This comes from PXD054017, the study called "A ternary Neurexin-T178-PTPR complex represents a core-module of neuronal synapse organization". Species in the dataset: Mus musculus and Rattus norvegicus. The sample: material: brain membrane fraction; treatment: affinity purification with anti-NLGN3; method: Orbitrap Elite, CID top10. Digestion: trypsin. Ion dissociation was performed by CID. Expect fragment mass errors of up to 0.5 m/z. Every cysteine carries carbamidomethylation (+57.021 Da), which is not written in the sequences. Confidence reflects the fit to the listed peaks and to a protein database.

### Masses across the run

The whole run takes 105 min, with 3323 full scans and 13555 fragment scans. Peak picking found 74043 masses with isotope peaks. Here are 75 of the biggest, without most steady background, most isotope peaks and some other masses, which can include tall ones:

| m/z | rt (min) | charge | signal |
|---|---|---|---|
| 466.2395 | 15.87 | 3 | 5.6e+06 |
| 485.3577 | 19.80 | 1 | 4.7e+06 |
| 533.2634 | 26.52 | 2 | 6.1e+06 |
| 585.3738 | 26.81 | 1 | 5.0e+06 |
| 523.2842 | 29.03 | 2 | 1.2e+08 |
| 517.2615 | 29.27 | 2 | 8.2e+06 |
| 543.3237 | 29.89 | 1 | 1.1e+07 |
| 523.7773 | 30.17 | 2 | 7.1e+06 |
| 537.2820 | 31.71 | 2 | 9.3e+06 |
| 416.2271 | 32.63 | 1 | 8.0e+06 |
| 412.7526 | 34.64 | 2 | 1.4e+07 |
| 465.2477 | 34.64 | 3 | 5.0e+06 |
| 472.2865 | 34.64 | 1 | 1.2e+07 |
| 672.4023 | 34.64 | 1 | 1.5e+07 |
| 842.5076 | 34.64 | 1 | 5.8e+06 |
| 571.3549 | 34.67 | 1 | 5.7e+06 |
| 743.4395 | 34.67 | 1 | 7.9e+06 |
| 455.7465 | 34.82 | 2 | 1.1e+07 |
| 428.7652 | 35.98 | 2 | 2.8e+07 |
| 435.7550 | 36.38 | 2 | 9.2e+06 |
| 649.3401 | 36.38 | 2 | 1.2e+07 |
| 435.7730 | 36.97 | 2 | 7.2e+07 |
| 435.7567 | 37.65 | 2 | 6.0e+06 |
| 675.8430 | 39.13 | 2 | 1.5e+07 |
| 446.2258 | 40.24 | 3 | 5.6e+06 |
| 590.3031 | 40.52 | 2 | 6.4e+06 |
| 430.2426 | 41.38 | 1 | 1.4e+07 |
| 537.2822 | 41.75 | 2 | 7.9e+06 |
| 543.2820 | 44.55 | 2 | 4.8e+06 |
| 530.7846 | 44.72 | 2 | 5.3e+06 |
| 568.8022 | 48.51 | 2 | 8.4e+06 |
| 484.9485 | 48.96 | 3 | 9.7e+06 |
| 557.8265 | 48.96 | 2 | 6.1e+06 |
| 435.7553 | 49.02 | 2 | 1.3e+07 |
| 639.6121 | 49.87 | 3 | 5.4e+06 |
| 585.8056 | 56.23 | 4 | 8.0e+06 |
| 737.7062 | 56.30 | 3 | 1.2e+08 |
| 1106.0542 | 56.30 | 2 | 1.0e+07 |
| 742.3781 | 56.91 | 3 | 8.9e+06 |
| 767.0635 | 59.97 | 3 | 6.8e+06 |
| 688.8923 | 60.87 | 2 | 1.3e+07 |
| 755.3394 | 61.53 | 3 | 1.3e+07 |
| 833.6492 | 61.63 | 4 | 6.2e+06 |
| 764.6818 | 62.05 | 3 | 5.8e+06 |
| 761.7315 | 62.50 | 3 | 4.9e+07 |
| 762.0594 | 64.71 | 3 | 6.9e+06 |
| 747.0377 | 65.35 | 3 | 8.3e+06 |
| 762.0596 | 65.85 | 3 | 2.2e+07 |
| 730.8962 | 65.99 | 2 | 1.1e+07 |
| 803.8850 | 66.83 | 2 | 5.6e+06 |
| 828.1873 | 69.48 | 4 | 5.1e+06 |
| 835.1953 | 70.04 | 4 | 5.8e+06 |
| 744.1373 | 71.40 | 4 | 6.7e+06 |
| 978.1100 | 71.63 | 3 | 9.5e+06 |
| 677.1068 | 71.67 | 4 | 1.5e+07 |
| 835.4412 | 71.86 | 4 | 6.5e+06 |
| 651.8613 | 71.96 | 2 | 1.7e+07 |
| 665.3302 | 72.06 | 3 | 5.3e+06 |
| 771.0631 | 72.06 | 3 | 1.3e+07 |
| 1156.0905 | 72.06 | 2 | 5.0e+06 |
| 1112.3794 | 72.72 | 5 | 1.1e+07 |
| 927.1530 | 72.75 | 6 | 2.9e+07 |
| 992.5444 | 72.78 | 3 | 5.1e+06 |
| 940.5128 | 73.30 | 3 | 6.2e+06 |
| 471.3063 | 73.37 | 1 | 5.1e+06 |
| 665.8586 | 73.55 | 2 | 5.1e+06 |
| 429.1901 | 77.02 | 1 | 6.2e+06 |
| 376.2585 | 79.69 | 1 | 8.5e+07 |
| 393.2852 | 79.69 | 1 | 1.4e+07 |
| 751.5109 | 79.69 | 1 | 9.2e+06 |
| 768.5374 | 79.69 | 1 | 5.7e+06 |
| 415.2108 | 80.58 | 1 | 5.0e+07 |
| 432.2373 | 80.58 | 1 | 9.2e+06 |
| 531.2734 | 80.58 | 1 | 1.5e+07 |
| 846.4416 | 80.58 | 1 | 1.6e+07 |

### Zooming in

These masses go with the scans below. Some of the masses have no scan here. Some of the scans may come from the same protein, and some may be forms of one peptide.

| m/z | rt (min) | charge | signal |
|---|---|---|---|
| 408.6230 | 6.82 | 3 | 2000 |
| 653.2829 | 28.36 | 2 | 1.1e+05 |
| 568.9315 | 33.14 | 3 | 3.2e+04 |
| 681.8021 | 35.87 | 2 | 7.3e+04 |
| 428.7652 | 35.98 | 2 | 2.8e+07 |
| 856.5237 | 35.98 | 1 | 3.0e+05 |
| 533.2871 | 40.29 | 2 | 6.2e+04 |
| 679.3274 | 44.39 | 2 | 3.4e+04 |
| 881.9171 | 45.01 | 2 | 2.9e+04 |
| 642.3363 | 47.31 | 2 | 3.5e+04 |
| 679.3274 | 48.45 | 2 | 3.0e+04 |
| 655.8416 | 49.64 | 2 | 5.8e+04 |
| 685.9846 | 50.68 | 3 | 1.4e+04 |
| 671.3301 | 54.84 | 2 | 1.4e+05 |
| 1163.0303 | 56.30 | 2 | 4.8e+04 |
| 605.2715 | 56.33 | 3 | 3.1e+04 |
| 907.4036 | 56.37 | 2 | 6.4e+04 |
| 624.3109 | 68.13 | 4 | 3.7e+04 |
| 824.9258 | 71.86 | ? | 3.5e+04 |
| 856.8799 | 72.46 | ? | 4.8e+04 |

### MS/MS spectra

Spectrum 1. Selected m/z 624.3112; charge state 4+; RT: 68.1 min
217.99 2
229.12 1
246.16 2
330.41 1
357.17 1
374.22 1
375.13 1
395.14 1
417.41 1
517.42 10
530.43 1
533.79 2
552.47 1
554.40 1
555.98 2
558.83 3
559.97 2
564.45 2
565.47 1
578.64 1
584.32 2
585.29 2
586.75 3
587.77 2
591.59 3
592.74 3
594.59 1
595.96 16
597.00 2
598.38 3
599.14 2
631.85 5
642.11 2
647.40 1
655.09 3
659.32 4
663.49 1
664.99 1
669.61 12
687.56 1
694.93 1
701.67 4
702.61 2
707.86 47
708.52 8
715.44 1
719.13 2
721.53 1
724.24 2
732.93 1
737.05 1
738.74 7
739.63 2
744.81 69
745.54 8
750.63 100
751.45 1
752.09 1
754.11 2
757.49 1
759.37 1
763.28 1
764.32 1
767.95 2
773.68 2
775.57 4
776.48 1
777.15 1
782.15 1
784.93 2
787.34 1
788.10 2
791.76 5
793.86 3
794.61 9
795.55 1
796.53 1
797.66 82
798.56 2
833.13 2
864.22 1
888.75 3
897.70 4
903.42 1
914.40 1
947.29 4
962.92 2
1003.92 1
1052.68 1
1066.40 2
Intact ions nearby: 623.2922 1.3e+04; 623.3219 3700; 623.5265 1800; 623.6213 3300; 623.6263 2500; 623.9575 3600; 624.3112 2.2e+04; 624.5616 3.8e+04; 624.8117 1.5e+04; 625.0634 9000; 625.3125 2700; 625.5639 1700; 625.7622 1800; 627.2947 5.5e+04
Peak identities: no assignments
Suggested sequence: none found

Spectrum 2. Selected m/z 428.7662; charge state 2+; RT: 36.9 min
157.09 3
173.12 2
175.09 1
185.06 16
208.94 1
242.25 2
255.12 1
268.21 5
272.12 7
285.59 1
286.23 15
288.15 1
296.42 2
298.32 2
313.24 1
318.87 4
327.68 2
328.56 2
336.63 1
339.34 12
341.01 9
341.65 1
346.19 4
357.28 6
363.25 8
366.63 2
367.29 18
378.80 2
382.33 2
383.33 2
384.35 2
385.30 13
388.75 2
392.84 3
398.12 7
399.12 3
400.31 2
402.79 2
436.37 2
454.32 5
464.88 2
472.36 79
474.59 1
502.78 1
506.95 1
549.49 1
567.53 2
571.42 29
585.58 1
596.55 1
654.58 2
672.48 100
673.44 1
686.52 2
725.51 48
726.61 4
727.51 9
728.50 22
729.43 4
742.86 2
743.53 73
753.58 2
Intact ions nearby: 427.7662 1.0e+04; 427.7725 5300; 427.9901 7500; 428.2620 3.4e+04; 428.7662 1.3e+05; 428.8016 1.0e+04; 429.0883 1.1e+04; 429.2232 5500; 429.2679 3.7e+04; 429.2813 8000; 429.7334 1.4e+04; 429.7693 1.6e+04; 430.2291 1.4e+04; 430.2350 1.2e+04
Peak identities: 672.48 -> y5; 743.53 -> y6; 185.06 -> b2; 385.30 -> y3-H2O; 341.01 -> b3; 363.25 -> y6-H2O^2+; 272.12 -> y2-H2O; 454.32 -> b4; 567.53 -> b5; 673.44 -> y5 isotope
Suggested sequence: LAK[Formyl]LLDR
Match confidence: good
From: a variant or close relative of SH3 and multiple ankyrin repeat domains protein 2 (Shank2, Q80Z38, Mus musculus)

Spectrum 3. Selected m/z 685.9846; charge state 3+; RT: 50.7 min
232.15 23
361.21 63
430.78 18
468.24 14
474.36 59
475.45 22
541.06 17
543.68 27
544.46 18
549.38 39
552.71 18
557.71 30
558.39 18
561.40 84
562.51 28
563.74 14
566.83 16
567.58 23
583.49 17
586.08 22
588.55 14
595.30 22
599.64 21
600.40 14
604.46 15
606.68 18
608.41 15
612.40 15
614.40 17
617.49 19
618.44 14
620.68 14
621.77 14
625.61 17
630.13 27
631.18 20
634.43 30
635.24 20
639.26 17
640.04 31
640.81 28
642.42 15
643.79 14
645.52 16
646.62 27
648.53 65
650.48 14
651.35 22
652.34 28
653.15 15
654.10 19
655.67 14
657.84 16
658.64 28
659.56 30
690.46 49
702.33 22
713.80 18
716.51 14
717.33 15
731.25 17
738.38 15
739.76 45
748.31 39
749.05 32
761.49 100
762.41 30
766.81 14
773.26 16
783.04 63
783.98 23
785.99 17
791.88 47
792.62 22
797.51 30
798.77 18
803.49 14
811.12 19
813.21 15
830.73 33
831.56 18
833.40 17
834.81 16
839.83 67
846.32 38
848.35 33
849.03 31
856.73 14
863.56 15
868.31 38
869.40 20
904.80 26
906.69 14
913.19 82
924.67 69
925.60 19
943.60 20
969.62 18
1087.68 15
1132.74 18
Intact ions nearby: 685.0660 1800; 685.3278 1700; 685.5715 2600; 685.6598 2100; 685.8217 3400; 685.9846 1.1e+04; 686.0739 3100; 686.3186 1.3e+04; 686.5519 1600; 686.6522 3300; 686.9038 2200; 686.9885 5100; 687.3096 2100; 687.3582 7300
Peak identities: 761.49 -> y7; 561.40 -> y5; 913.19 -> b15^2+; 924.67 -> y8; 648.53 -> b10^2+; 361.21 -> y3; 783.04 -> b13-H2O^2+; 474.36 -> y4; 690.46 -> y6; 791.88 -> b13^2+; 748.31 -> b12^2+; 848.35 -> b14^2+; 762.41 -> y7 isotope; 797.51 -> b6; 634.43 -> b5; 562.51 -> y5 isotope; 232.15 -> y2; 475.45 -> y4 isotope; 925.60 -> y8 isotope; 969.62 -> b8; 566.83 -> b9^2+; 1087.68 -> y9
Suggested sequence: NKNYNYATYYAESLEGR
Match confidence: firm
From: Ig-like domain-containing protein (A0ABK0LEA9, Rattus norvegicus)

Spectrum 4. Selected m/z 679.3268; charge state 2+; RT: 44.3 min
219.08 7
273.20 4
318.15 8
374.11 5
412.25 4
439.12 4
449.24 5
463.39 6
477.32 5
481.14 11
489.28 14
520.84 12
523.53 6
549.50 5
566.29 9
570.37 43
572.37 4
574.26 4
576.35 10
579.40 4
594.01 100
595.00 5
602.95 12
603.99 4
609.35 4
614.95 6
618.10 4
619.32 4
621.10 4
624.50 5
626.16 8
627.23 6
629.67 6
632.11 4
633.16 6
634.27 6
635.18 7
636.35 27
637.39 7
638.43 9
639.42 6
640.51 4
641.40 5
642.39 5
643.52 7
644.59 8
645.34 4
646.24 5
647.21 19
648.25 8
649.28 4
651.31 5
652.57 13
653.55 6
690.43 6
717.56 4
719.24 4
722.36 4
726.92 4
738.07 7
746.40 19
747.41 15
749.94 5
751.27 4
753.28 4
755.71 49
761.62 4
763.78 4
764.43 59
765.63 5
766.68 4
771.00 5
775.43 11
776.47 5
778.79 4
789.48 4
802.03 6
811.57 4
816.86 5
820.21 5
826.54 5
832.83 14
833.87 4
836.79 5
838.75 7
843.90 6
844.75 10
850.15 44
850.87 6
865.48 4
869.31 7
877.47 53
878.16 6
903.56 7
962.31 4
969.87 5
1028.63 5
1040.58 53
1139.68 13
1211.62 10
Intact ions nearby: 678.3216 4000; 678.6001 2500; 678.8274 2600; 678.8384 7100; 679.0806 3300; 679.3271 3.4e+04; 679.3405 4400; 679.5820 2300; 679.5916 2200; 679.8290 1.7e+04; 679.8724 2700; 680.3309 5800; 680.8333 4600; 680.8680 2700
Peak identities: 764.43 -> y6; 877.47 -> y7; 1040.58 -> y8; 570.37 -> y9^2+; 636.35 -> y5; 746.40 -> y6-H2O; 489.28 -> y4; 1139.68 -> y9; 520.84 -> y8^2+; 481.14 -> b4; 1211.62 -> b10; 576.35 -> b5-H2O; 318.15 -> b3; 219.08 -> b2; 637.39 -> y5 isotope; 619.32 -> y5-NH3; 722.36 -> b6
Suggested sequence: SMVYLQM[Oxidation]DNLK
Match confidence: firm
From: RCG21094 (rCG_21094, A6KDJ2, Rattus norvegicus)

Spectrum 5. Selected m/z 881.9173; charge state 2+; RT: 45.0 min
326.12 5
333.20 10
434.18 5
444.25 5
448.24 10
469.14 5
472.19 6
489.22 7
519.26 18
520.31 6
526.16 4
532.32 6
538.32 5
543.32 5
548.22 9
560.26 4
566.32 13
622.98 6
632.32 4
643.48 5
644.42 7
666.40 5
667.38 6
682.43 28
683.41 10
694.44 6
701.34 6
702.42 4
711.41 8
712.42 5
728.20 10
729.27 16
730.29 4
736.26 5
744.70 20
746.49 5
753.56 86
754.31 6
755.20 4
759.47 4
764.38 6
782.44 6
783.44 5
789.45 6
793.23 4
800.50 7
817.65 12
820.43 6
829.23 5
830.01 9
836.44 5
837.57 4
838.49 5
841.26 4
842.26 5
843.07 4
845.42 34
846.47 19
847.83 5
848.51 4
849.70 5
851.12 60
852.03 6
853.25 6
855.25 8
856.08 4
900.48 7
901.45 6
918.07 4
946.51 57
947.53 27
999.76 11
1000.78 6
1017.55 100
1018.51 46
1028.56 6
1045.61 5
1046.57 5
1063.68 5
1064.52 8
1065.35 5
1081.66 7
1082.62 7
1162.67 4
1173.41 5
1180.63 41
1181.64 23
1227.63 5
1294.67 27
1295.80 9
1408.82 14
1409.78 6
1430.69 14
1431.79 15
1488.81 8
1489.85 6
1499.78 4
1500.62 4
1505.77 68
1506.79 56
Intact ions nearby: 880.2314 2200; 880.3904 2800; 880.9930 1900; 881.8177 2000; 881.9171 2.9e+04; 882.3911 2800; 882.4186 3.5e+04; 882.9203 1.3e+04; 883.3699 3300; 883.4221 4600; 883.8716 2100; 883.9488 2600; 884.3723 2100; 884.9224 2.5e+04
Peak identities: 1017.55 -> y9; 753.56 -> y13^2+; 1505.77 -> y13; 946.51 -> y8; 1506.79 -> y13 isotope; 1018.51 -> y9 isotope; 1180.63 -> y10; 845.42 -> y7; 682.43 -> y6; 947.53 -> y8 isotope; 1294.67 -> y11; 1181.64 -> y10 isotope; 846.47 -> y7 isotope; 519.26 -> y5; 729.27 -> b6-NH3; 1431.79 -> b12 isotope; 1408.82 -> y12; 1430.69 -> b12; 566.32 -> b5-NH3; 683.41 -> y6 isotope; 333.20 -> y3; 448.24 -> y4; 1295.80 -> y11 isotope; 1488.81 -> y13-NH3; 1064.52 -> b9-NH3; 800.50 -> b7-NH3; 1081.66 -> b9; 900.48 -> b8-H2O; 1409.78 -> y12 isotope; 520.31 -> y5 isotope; 789.45 -> a7; 1489.85 -> y13-NH3 isotope; 1065.35 -> b9-NH3 isotope; 746.49 -> b6; 1227.63 -> b10-NH3; 1500.62 -> b13-NH3; 1499.78 -> b13-H2O; 1162.67 -> y10-H2O; 730.29 -> b6-NH3 isotope
Suggested sequence: TK[Formyl]PNNYATYYADSVK
Match confidence: tentative
Alternative assignments: [Formyl]-TKPNNYATYYADSVK (speculative)
From: RCG21094 (rCG_21094, A6KDJ2, Rattus norvegicus)

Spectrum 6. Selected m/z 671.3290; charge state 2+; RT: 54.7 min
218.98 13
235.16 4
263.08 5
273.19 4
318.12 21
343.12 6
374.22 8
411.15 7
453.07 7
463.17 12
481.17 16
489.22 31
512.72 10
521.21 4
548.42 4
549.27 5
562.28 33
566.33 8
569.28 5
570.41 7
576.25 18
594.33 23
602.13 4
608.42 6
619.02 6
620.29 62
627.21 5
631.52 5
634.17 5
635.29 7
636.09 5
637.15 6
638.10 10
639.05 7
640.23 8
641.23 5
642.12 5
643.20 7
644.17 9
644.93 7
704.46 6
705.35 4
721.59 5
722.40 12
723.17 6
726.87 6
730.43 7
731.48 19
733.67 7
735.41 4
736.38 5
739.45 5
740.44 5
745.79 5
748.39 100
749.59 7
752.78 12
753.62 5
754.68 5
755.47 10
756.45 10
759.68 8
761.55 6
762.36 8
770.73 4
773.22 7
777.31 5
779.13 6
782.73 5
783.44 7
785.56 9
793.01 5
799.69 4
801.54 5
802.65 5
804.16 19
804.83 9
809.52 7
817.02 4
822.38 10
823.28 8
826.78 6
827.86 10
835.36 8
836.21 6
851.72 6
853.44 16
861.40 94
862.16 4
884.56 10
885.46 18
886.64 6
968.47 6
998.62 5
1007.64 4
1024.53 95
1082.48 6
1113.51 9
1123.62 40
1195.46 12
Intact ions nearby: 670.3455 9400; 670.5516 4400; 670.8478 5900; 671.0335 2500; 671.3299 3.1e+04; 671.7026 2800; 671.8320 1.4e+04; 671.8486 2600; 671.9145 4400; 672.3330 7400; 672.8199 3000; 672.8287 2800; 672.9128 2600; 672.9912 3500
Against scan 4, this peptide measures about 16.00 Da lighter. Recurring here: scan 4's b2, b3, b4, b6 and y4. Shifted by that mass: that scan's b10 to 1195.46, y5 to 620.29, y6 to 748.39, y7 to 861.40, y8 to 1024.53.
Peak identities: 748.39 -> y6; 1024.53 -> y8; 861.40 -> y7; 620.29 -> y5; 1123.62 -> y9; 562.28 -> y9^2+; 489.22 -> y4; 594.33 -> b5; 318.12 -> b3; 576.25 -> b5-H2O; 853.44 -> b7; 481.17 -> b4; 218.98 -> b2; 1195.46 -> b10; 463.17 -> b4-H2O; 722.40 -> b6; 512.72 -> y8^2+; 374.22 -> y3; 835.36 -> b7-H2O; 749.59 -> y6 isotope; 730.43 -> y6-H2O; 1082.48 -> b9; 968.47 -> b8
Suggested sequence: SMVYLQMDNLK
Match confidence: firm
From: RCG21094 (rCG_21094, A6KDJ2, Rattus norvegicus)

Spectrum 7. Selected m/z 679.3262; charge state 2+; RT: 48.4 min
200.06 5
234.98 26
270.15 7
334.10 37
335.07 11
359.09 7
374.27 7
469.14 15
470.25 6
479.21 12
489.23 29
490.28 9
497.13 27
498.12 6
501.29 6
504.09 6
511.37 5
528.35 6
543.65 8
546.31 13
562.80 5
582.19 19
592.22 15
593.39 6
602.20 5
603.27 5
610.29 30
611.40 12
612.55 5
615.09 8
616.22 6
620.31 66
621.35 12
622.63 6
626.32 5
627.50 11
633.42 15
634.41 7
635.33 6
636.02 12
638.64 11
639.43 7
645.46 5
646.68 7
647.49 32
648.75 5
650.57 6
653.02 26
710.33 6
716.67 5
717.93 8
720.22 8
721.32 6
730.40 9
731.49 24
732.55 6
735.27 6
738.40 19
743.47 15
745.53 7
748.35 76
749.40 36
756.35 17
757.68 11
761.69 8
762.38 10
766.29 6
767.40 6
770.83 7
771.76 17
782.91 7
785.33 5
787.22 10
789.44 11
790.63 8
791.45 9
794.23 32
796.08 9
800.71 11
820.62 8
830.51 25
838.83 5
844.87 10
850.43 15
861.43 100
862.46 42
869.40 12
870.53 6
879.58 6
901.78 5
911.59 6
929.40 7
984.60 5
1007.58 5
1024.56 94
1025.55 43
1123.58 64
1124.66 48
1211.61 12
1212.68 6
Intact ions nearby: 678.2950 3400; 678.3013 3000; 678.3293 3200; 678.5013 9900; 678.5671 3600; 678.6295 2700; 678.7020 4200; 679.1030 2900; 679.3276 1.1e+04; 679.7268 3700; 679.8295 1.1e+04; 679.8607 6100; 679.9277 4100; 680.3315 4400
Relative to scan 6, this peptide measures about 15.99 Da heavier. The peaks in common include that scan's y3, y4, y5, y6, y7, y8 and y9. Moved by the same mass: scan 6's b2 to 234.98, b3 to 334.10, b4 to 497.13, b5 to 610.29, b6 to 738.40.
Peak identities: 861.43 -> y7; 1024.56 -> y8; 748.35 -> y6; 620.31 -> y5; 1123.58 -> y9; 1124.66 -> y9 isotope; 1025.55 -> y8 isotope; 862.46 -> y7 isotope; 334.10 -> b3; 749.40 -> y6 isotope; 610.29 -> b5; 489.23 -> y4; 497.13 -> b4; 234.98 -> b2; 738.40 -> b6; 469.14 -> a4; 592.22 -> b5-H2O; 636.02 -> y10^2+; 621.35 -> y5 isotope; 1211.61 -> b10; 869.40 -> b7; 479.21 -> b4-H2O; 611.40 -> b5 isotope; 490.28 -> y4 isotope; 374.27 -> y3; 1212.68 -> b10 isotope; 870.53 -> b7 isotope; 710.33 -> a6; 498.12 -> b4 isotope; 593.39 -> b5-H2O isotope; 602.20 -> y5-H2O
Suggested sequence: SM[Oxidation]VYLQMDNLK
Match confidence: firm
From: RCG21094 (rCG_21094, A6KDJ2, Rattus norvegicus)

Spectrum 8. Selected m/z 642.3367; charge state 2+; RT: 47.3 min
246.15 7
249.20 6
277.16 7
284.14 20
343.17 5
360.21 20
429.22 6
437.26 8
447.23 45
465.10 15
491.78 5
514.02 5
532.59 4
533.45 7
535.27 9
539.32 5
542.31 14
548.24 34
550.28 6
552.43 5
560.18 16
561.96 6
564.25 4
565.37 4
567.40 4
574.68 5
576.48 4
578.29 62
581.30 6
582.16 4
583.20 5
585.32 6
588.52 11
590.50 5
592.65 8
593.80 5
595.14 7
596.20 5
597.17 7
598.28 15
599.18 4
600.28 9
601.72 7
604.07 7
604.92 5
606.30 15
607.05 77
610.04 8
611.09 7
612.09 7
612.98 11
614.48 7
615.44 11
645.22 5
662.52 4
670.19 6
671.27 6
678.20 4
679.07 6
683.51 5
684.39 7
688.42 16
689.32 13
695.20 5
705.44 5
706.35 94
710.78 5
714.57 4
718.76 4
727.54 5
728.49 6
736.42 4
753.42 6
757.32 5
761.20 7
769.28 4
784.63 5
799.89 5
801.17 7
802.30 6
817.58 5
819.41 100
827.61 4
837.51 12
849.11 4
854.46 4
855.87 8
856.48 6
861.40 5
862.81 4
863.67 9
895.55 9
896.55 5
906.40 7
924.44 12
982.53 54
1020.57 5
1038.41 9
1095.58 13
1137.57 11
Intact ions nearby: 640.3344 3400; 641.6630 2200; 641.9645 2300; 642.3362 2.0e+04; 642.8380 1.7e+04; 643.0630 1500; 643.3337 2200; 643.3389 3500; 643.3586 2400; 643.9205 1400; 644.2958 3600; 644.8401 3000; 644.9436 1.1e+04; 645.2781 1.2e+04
Peak identities: 819.41 -> y7; 706.35 -> y6; 578.29 -> y5; 982.53 -> y8; 447.23 -> y4; 548.24 -> y9^2+; 360.21 -> y3; 284.14 -> b3-H2O; 560.18 -> y5-H2O or b5-H2O; 688.42 -> b6-H2O or y6-H2O; 465.10 -> b4; 1095.58 -> y9; 837.51 -> b7; 924.44 -> b8; 1137.57 -> b10; 1038.41 -> b9; 437.26 -> a4; 906.40 -> b8-H2O; 246.15 -> y2; 429.22 -> y4-H2O; 343.17 -> y3-NH3; 1020.57 -> b9-H2O
Suggested sequence: STLYLQMSNVK
Match confidence: firm
From: a variant or close relative of Ig-like domain-containing protein (A0ABK0LL16, Rattus norvegicus)

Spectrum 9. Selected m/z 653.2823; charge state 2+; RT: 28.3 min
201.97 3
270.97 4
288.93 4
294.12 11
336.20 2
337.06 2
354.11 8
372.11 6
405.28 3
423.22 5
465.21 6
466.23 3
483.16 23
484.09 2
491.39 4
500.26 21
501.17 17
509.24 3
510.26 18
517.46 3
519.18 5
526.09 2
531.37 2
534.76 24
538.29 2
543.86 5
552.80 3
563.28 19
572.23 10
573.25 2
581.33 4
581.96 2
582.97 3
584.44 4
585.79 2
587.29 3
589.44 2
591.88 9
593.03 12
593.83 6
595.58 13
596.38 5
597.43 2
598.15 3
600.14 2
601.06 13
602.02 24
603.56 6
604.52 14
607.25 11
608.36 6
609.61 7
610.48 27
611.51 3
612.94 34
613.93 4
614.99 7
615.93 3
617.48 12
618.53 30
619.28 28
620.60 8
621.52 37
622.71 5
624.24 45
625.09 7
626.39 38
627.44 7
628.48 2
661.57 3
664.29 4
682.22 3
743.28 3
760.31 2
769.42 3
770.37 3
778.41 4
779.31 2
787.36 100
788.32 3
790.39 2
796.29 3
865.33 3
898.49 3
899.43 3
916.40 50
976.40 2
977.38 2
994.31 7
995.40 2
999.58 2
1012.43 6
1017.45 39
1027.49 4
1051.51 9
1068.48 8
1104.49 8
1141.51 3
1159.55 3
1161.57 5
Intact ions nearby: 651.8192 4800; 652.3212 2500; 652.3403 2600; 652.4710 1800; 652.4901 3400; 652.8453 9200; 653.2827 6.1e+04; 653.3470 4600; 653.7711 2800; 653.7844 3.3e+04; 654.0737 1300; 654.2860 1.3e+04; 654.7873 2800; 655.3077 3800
Peak identities: 787.36 -> y6; 916.40 -> y7; 624.24 -> y5; 1017.45 -> y8; 500.26 -> y8-H2O^2+; 510.26 -> y4; 294.12 -> y2; 607.25 -> y5-NH3; 572.23 -> y10-H2O^2+; 1104.49 -> y9; 625.09 -> y5 isotope; 994.31 -> b10-H2O; 372.11 -> b5-H2O; 1012.43 -> b10; 423.22 -> y3; 1161.57 -> y10; 519.18 -> b6; 664.29 -> b7-H2O; 1159.55 -> b11; 770.37 -> y6-NH3; 769.42 -> y6-H2O; 405.28 -> y3-H2O; 796.29 -> b8; 1141.51 -> b11-H2O; 788.32 -> y6 isotope; 682.22 -> b7; 865.33 -> b9-H2O
Suggested sequence: SGGSTEYNSEFK
Match confidence: firm
From: Ig-like domain-containing protein (A0ABK0LDU0, Rattus norvegicus)

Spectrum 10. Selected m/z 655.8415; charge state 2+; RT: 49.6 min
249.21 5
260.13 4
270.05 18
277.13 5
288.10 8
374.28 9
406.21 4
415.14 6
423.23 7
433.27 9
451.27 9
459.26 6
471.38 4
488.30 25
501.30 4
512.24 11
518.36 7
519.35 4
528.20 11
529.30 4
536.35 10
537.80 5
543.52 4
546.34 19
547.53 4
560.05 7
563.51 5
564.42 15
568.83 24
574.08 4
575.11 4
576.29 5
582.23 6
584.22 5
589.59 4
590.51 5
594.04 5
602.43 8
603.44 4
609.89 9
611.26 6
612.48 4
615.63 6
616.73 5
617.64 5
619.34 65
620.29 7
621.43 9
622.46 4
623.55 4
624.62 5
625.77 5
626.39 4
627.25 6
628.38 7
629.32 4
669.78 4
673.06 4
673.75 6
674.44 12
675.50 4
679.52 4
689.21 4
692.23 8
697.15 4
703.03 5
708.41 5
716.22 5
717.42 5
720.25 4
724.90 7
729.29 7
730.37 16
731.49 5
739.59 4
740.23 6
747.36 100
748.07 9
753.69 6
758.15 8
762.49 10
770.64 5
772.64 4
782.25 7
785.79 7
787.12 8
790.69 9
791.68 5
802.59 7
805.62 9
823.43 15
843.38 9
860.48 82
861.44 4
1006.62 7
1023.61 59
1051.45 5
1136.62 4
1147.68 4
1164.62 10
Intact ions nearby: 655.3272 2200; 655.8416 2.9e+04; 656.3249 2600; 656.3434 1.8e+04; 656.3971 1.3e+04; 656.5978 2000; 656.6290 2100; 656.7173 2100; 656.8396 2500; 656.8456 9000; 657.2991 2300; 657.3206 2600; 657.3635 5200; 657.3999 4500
Peak identities: 747.36 -> y6; 860.48 -> y7; 619.34 -> y5; 1023.61 -> y8; 488.30 -> y4; 568.83 -> y9^2+; 546.34 -> b5-H2O; 270.05 -> b3-H2O; 730.37 -> y6-NH3; 823.43 -> b7; 564.42 -> b5; 674.44 -> b6-H2O; 512.24 -> y8^2+; 1164.62 -> b10; 536.35 -> a5; 451.27 -> b4; 433.27 -> b4-H2O; 843.38 -> y7-NH3; 374.28 -> y3; 288.10 -> b3; 423.23 -> a4; 620.29 -> y5 isotope; 731.49 -> y6-NH3 isotope; 1051.45 -> b9; 675.50 -> b6-H2O isotope; 547.53 -> b5-H2O isotope; 861.44 -> y7 isotope
Suggested sequence: SSIYLQMNNLK
Match confidence: firm
From: Ig-like domain-containing protein (A0ABK0L8V9, Rattus norvegicus)

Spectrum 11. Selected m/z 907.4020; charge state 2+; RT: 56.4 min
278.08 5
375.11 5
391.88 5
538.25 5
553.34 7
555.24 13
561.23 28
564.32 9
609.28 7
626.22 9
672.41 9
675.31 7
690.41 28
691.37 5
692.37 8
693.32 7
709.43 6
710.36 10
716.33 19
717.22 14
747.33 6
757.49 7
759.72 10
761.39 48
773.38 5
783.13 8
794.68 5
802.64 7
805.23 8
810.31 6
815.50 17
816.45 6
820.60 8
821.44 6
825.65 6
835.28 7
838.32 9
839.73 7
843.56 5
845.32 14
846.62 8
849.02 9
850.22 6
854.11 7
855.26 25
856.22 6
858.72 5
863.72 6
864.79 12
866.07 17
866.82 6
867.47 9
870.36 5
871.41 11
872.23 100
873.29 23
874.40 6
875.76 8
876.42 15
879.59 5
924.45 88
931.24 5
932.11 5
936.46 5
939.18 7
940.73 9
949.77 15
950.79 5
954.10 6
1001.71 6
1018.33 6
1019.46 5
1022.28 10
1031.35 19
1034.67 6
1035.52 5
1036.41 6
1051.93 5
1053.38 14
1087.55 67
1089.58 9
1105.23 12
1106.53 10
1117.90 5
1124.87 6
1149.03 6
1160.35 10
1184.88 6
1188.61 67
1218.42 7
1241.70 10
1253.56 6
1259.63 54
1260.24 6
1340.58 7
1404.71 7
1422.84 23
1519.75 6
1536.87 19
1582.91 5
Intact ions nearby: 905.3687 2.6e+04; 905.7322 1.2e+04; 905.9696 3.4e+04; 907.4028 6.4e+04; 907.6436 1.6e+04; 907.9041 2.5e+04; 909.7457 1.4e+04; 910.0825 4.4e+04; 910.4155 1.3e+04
Compared with scan 3, this peptide measures about 242.14 Da lighter. The peaks in common include that scan's y5, y6, y7, y8 and y9. Moved by the same mass: scan 3's b6 to 555.24 (b4 here).
Peak identities: 924.45 -> y8; 1188.61 -> y10; 1087.55 -> y9; 1259.63 -> y11; 761.39 -> y7; 690.41 -> y6; 561.23 -> y5; 1536.87 -> y13; 1053.38 -> b8; 555.24 -> b4; 1241.70 -> y11-H2O; 1106.53 -> b9-H2O; 710.36 -> b6-NH3; 672.41 -> y6-H2O; 626.22 -> b5; 1340.58 -> b11; 1404.71 -> y12-H2O; 609.28 -> b5-NH3; 1519.75 -> y13-NH3; 1253.56 -> b10; 1036.41 -> b8-NH3; 709.43 -> b6-H2O; 538.25 -> b4-NH3; 691.37 -> y6 isotope; 278.08 -> b2; 375.11 -> b3-NH3
Suggested sequence: NYNYATYYAESLEGR
Match confidence: firm
From: Ig-like domain-containing protein (A0ABK0LEA9, Rattus norvegicus)

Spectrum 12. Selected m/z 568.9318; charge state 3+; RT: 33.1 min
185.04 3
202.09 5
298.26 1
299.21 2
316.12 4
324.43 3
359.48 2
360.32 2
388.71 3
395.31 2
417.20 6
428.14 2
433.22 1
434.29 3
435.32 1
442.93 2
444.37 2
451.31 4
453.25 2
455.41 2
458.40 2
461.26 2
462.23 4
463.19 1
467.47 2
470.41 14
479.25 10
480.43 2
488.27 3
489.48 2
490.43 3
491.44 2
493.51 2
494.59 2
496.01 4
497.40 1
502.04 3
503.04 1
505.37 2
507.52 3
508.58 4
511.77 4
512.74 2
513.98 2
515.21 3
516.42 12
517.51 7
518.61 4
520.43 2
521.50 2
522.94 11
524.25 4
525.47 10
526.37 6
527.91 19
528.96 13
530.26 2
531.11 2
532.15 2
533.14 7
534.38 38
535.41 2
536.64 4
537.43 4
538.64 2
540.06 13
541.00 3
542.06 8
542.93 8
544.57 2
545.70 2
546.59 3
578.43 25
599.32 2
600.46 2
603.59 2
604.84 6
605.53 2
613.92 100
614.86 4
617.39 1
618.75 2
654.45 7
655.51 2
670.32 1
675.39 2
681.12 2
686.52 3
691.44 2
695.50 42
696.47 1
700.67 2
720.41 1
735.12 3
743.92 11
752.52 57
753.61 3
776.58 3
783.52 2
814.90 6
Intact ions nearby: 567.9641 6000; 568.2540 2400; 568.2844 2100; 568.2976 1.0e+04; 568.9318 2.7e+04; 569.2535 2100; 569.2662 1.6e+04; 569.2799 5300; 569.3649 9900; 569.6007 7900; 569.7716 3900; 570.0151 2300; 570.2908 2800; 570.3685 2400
Peak identities: 613.92 -> y11^2+; 752.52 -> y13^2+; 695.50 -> y12^2+; 578.43 -> y10^2+; 527.91 -> y9^2+; 470.41 -> y8^2+; 540.06 -> y14^3+; 479.25 -> b4; 202.09 -> b2; 316.12 -> b3; 675.39 -> y6; 360.32 -> y3; 480.43 -> b4 isotope
Suggested sequence: SNNYATDYTESVKGR
Match confidence: firm
From: Ig-like domain-containing protein (A0ABK0L8V9, Rattus norvegicus)

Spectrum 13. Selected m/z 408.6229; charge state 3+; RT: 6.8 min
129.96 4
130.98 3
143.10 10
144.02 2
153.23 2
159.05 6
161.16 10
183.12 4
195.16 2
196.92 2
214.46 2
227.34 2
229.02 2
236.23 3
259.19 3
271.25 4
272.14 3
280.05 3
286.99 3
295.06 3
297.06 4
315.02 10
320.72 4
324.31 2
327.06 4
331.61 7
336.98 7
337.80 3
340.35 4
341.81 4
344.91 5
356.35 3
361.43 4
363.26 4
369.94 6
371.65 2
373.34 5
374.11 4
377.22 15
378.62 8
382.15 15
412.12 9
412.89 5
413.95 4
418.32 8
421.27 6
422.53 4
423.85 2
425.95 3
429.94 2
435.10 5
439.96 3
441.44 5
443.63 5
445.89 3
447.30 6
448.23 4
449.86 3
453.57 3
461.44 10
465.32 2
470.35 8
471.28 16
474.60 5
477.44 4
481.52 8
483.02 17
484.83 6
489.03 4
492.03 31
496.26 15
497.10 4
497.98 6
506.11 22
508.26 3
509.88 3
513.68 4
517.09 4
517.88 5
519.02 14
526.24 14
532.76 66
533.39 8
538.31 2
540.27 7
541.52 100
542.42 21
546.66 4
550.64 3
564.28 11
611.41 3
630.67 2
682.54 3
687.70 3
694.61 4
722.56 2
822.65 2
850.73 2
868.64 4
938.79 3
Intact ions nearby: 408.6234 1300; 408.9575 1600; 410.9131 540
Peak identities: no assignments
Suggested sequence: unidentified

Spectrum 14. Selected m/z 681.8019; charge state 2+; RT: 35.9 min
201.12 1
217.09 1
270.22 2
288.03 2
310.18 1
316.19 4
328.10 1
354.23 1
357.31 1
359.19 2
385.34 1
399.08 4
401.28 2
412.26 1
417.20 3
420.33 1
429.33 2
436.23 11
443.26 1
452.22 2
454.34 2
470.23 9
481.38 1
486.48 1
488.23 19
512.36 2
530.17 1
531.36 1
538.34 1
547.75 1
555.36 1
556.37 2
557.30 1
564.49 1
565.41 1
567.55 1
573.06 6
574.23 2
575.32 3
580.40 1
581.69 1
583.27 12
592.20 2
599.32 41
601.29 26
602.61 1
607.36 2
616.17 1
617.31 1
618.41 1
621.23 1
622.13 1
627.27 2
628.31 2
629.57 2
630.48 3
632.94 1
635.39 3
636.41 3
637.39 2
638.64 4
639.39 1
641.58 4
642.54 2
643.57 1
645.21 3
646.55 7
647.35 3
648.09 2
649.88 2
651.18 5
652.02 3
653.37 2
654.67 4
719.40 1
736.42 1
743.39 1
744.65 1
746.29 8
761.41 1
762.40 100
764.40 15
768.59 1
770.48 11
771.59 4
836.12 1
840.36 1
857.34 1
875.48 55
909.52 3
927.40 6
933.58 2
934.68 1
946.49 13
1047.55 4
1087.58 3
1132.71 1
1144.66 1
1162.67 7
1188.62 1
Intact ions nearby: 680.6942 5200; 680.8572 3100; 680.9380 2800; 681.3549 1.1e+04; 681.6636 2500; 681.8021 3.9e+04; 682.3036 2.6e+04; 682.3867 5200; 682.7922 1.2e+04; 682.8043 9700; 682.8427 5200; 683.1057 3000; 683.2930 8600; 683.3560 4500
Peak identities: 762.40 -> y5; 875.48 -> y6; 599.32 -> y4; 601.29 -> b6; 488.23 -> b5; 764.40 -> b7; 946.49 -> y7; 583.27 -> b6-H2O; 436.23 -> y3; 470.23 -> b5-H2O; 746.29 -> b7-H2O; 1162.67 -> y9; 646.55 -> y10^2+; 927.40 -> b8; 316.19 -> b3; 1047.55 -> y8; 399.08 -> b4-H2O; 909.52 -> b8-H2O; 417.20 -> b4; 1087.58 -> b9; 288.03 -> a3
Suggested sequence: AEDTAIYYCTR
Match confidence: firm
From: Ig-like domain-containing protein (A0ABK0LEA9, Rattus norvegicus)

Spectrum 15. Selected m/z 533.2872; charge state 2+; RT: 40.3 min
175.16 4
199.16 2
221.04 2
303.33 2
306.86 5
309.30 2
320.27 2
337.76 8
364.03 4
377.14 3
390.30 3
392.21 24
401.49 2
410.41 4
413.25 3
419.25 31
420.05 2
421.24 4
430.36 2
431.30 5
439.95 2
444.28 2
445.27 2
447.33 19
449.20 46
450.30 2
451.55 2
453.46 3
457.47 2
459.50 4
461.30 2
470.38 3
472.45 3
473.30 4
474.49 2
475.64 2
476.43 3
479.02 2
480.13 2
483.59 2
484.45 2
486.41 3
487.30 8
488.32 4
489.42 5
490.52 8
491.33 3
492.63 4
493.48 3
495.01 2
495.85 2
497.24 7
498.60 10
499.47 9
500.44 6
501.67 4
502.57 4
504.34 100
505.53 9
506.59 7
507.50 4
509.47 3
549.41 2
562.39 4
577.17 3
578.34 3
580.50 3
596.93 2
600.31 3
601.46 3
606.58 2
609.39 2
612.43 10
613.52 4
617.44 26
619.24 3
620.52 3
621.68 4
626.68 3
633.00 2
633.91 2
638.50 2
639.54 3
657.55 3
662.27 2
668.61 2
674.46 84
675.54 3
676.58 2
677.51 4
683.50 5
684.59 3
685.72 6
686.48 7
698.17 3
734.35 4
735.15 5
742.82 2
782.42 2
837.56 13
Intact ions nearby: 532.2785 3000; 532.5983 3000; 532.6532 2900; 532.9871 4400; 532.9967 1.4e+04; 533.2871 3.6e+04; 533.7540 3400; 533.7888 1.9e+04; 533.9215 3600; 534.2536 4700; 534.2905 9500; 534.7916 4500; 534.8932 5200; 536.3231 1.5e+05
Peak identities: no assignments
Suggested sequence: unknown

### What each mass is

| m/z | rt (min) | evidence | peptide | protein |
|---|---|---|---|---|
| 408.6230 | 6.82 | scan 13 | unassigned | - |
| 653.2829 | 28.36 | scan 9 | SGGSTEYNSEFK | Ig-like domain-containing protein (A0ABK0LDU0) |
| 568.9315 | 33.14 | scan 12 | SNNYATDYTESVKGR | Ig-like domain-containing protein (A0ABK0L8V9) |
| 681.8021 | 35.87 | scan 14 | AEDTAIYYCTR | Ig-like domain-containing protein (A0ABK0LEA9) |
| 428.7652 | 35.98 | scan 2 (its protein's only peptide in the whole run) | LAK[Formyl]LLDR | a variant or close relative of Shank2 (rests on one peptide) |
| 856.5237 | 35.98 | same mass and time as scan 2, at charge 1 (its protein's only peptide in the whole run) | LAK[Formyl]LLDR | a variant or close relative of Shank2 (rests on one peptide) |
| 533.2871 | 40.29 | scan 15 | unassigned | - |
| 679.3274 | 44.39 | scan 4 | SMVYLQM[Oxidation]DNLK | RCG21094 (A6KDJ2) |
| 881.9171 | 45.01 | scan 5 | TK[Formyl]PNNYATYYADSVK (site uncertain) | RCG21094 (A6KDJ2) |
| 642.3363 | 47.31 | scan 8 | STLYLQMSNVK | a variant or close relative of Ig-like domain-containing protein (A0ABK0LL16) |
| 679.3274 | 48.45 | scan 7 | SM[Oxidation]VYLQMDNLK | RCG21094 (A6KDJ2) |
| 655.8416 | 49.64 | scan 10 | SSIYLQMNNLK | Ig-like domain-containing protein (A0ABK0L8V9) |
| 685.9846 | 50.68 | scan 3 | NKNYNYATYYAESLEGR | Ig-like domain-containing protein (A0ABK0LEA9) |
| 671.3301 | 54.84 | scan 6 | SMVYLQMDNLK | RCG21094 (A6KDJ2) |
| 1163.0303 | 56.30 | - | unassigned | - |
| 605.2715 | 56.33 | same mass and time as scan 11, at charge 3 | NYNYATYYAESLEGR | Ig-like domain-containing protein (A0ABK0LEA9) |
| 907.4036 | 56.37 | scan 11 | NYNYATYYAESLEGR | Ig-like domain-containing protein (A0ABK0LEA9) |
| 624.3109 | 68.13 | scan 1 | unassigned | - |
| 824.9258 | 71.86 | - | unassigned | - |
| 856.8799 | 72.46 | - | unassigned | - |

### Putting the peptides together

- Scans 3, 11 and 14: 3 peptides of Ig-like domain-containing protein (A0ABK0LEA9, Rattus norvegicus). These scans cover residues 53-69 and 90-100 of its 115 residues.
- Scans 4, 5, 6 and 7: 2 peptides of RCG21094 (rCG_21094, A6KDJ2, Rattus norvegicus). These scans cover residues 71-85 and 97-107 of its 118 residues.
- Scans 10 and 12: 2 peptides of Ig-like domain-containing protein (A0ABK0L8V9, Rattus norvegicus). These scans cover residues 55-69 and 79-89 of its 107 residues.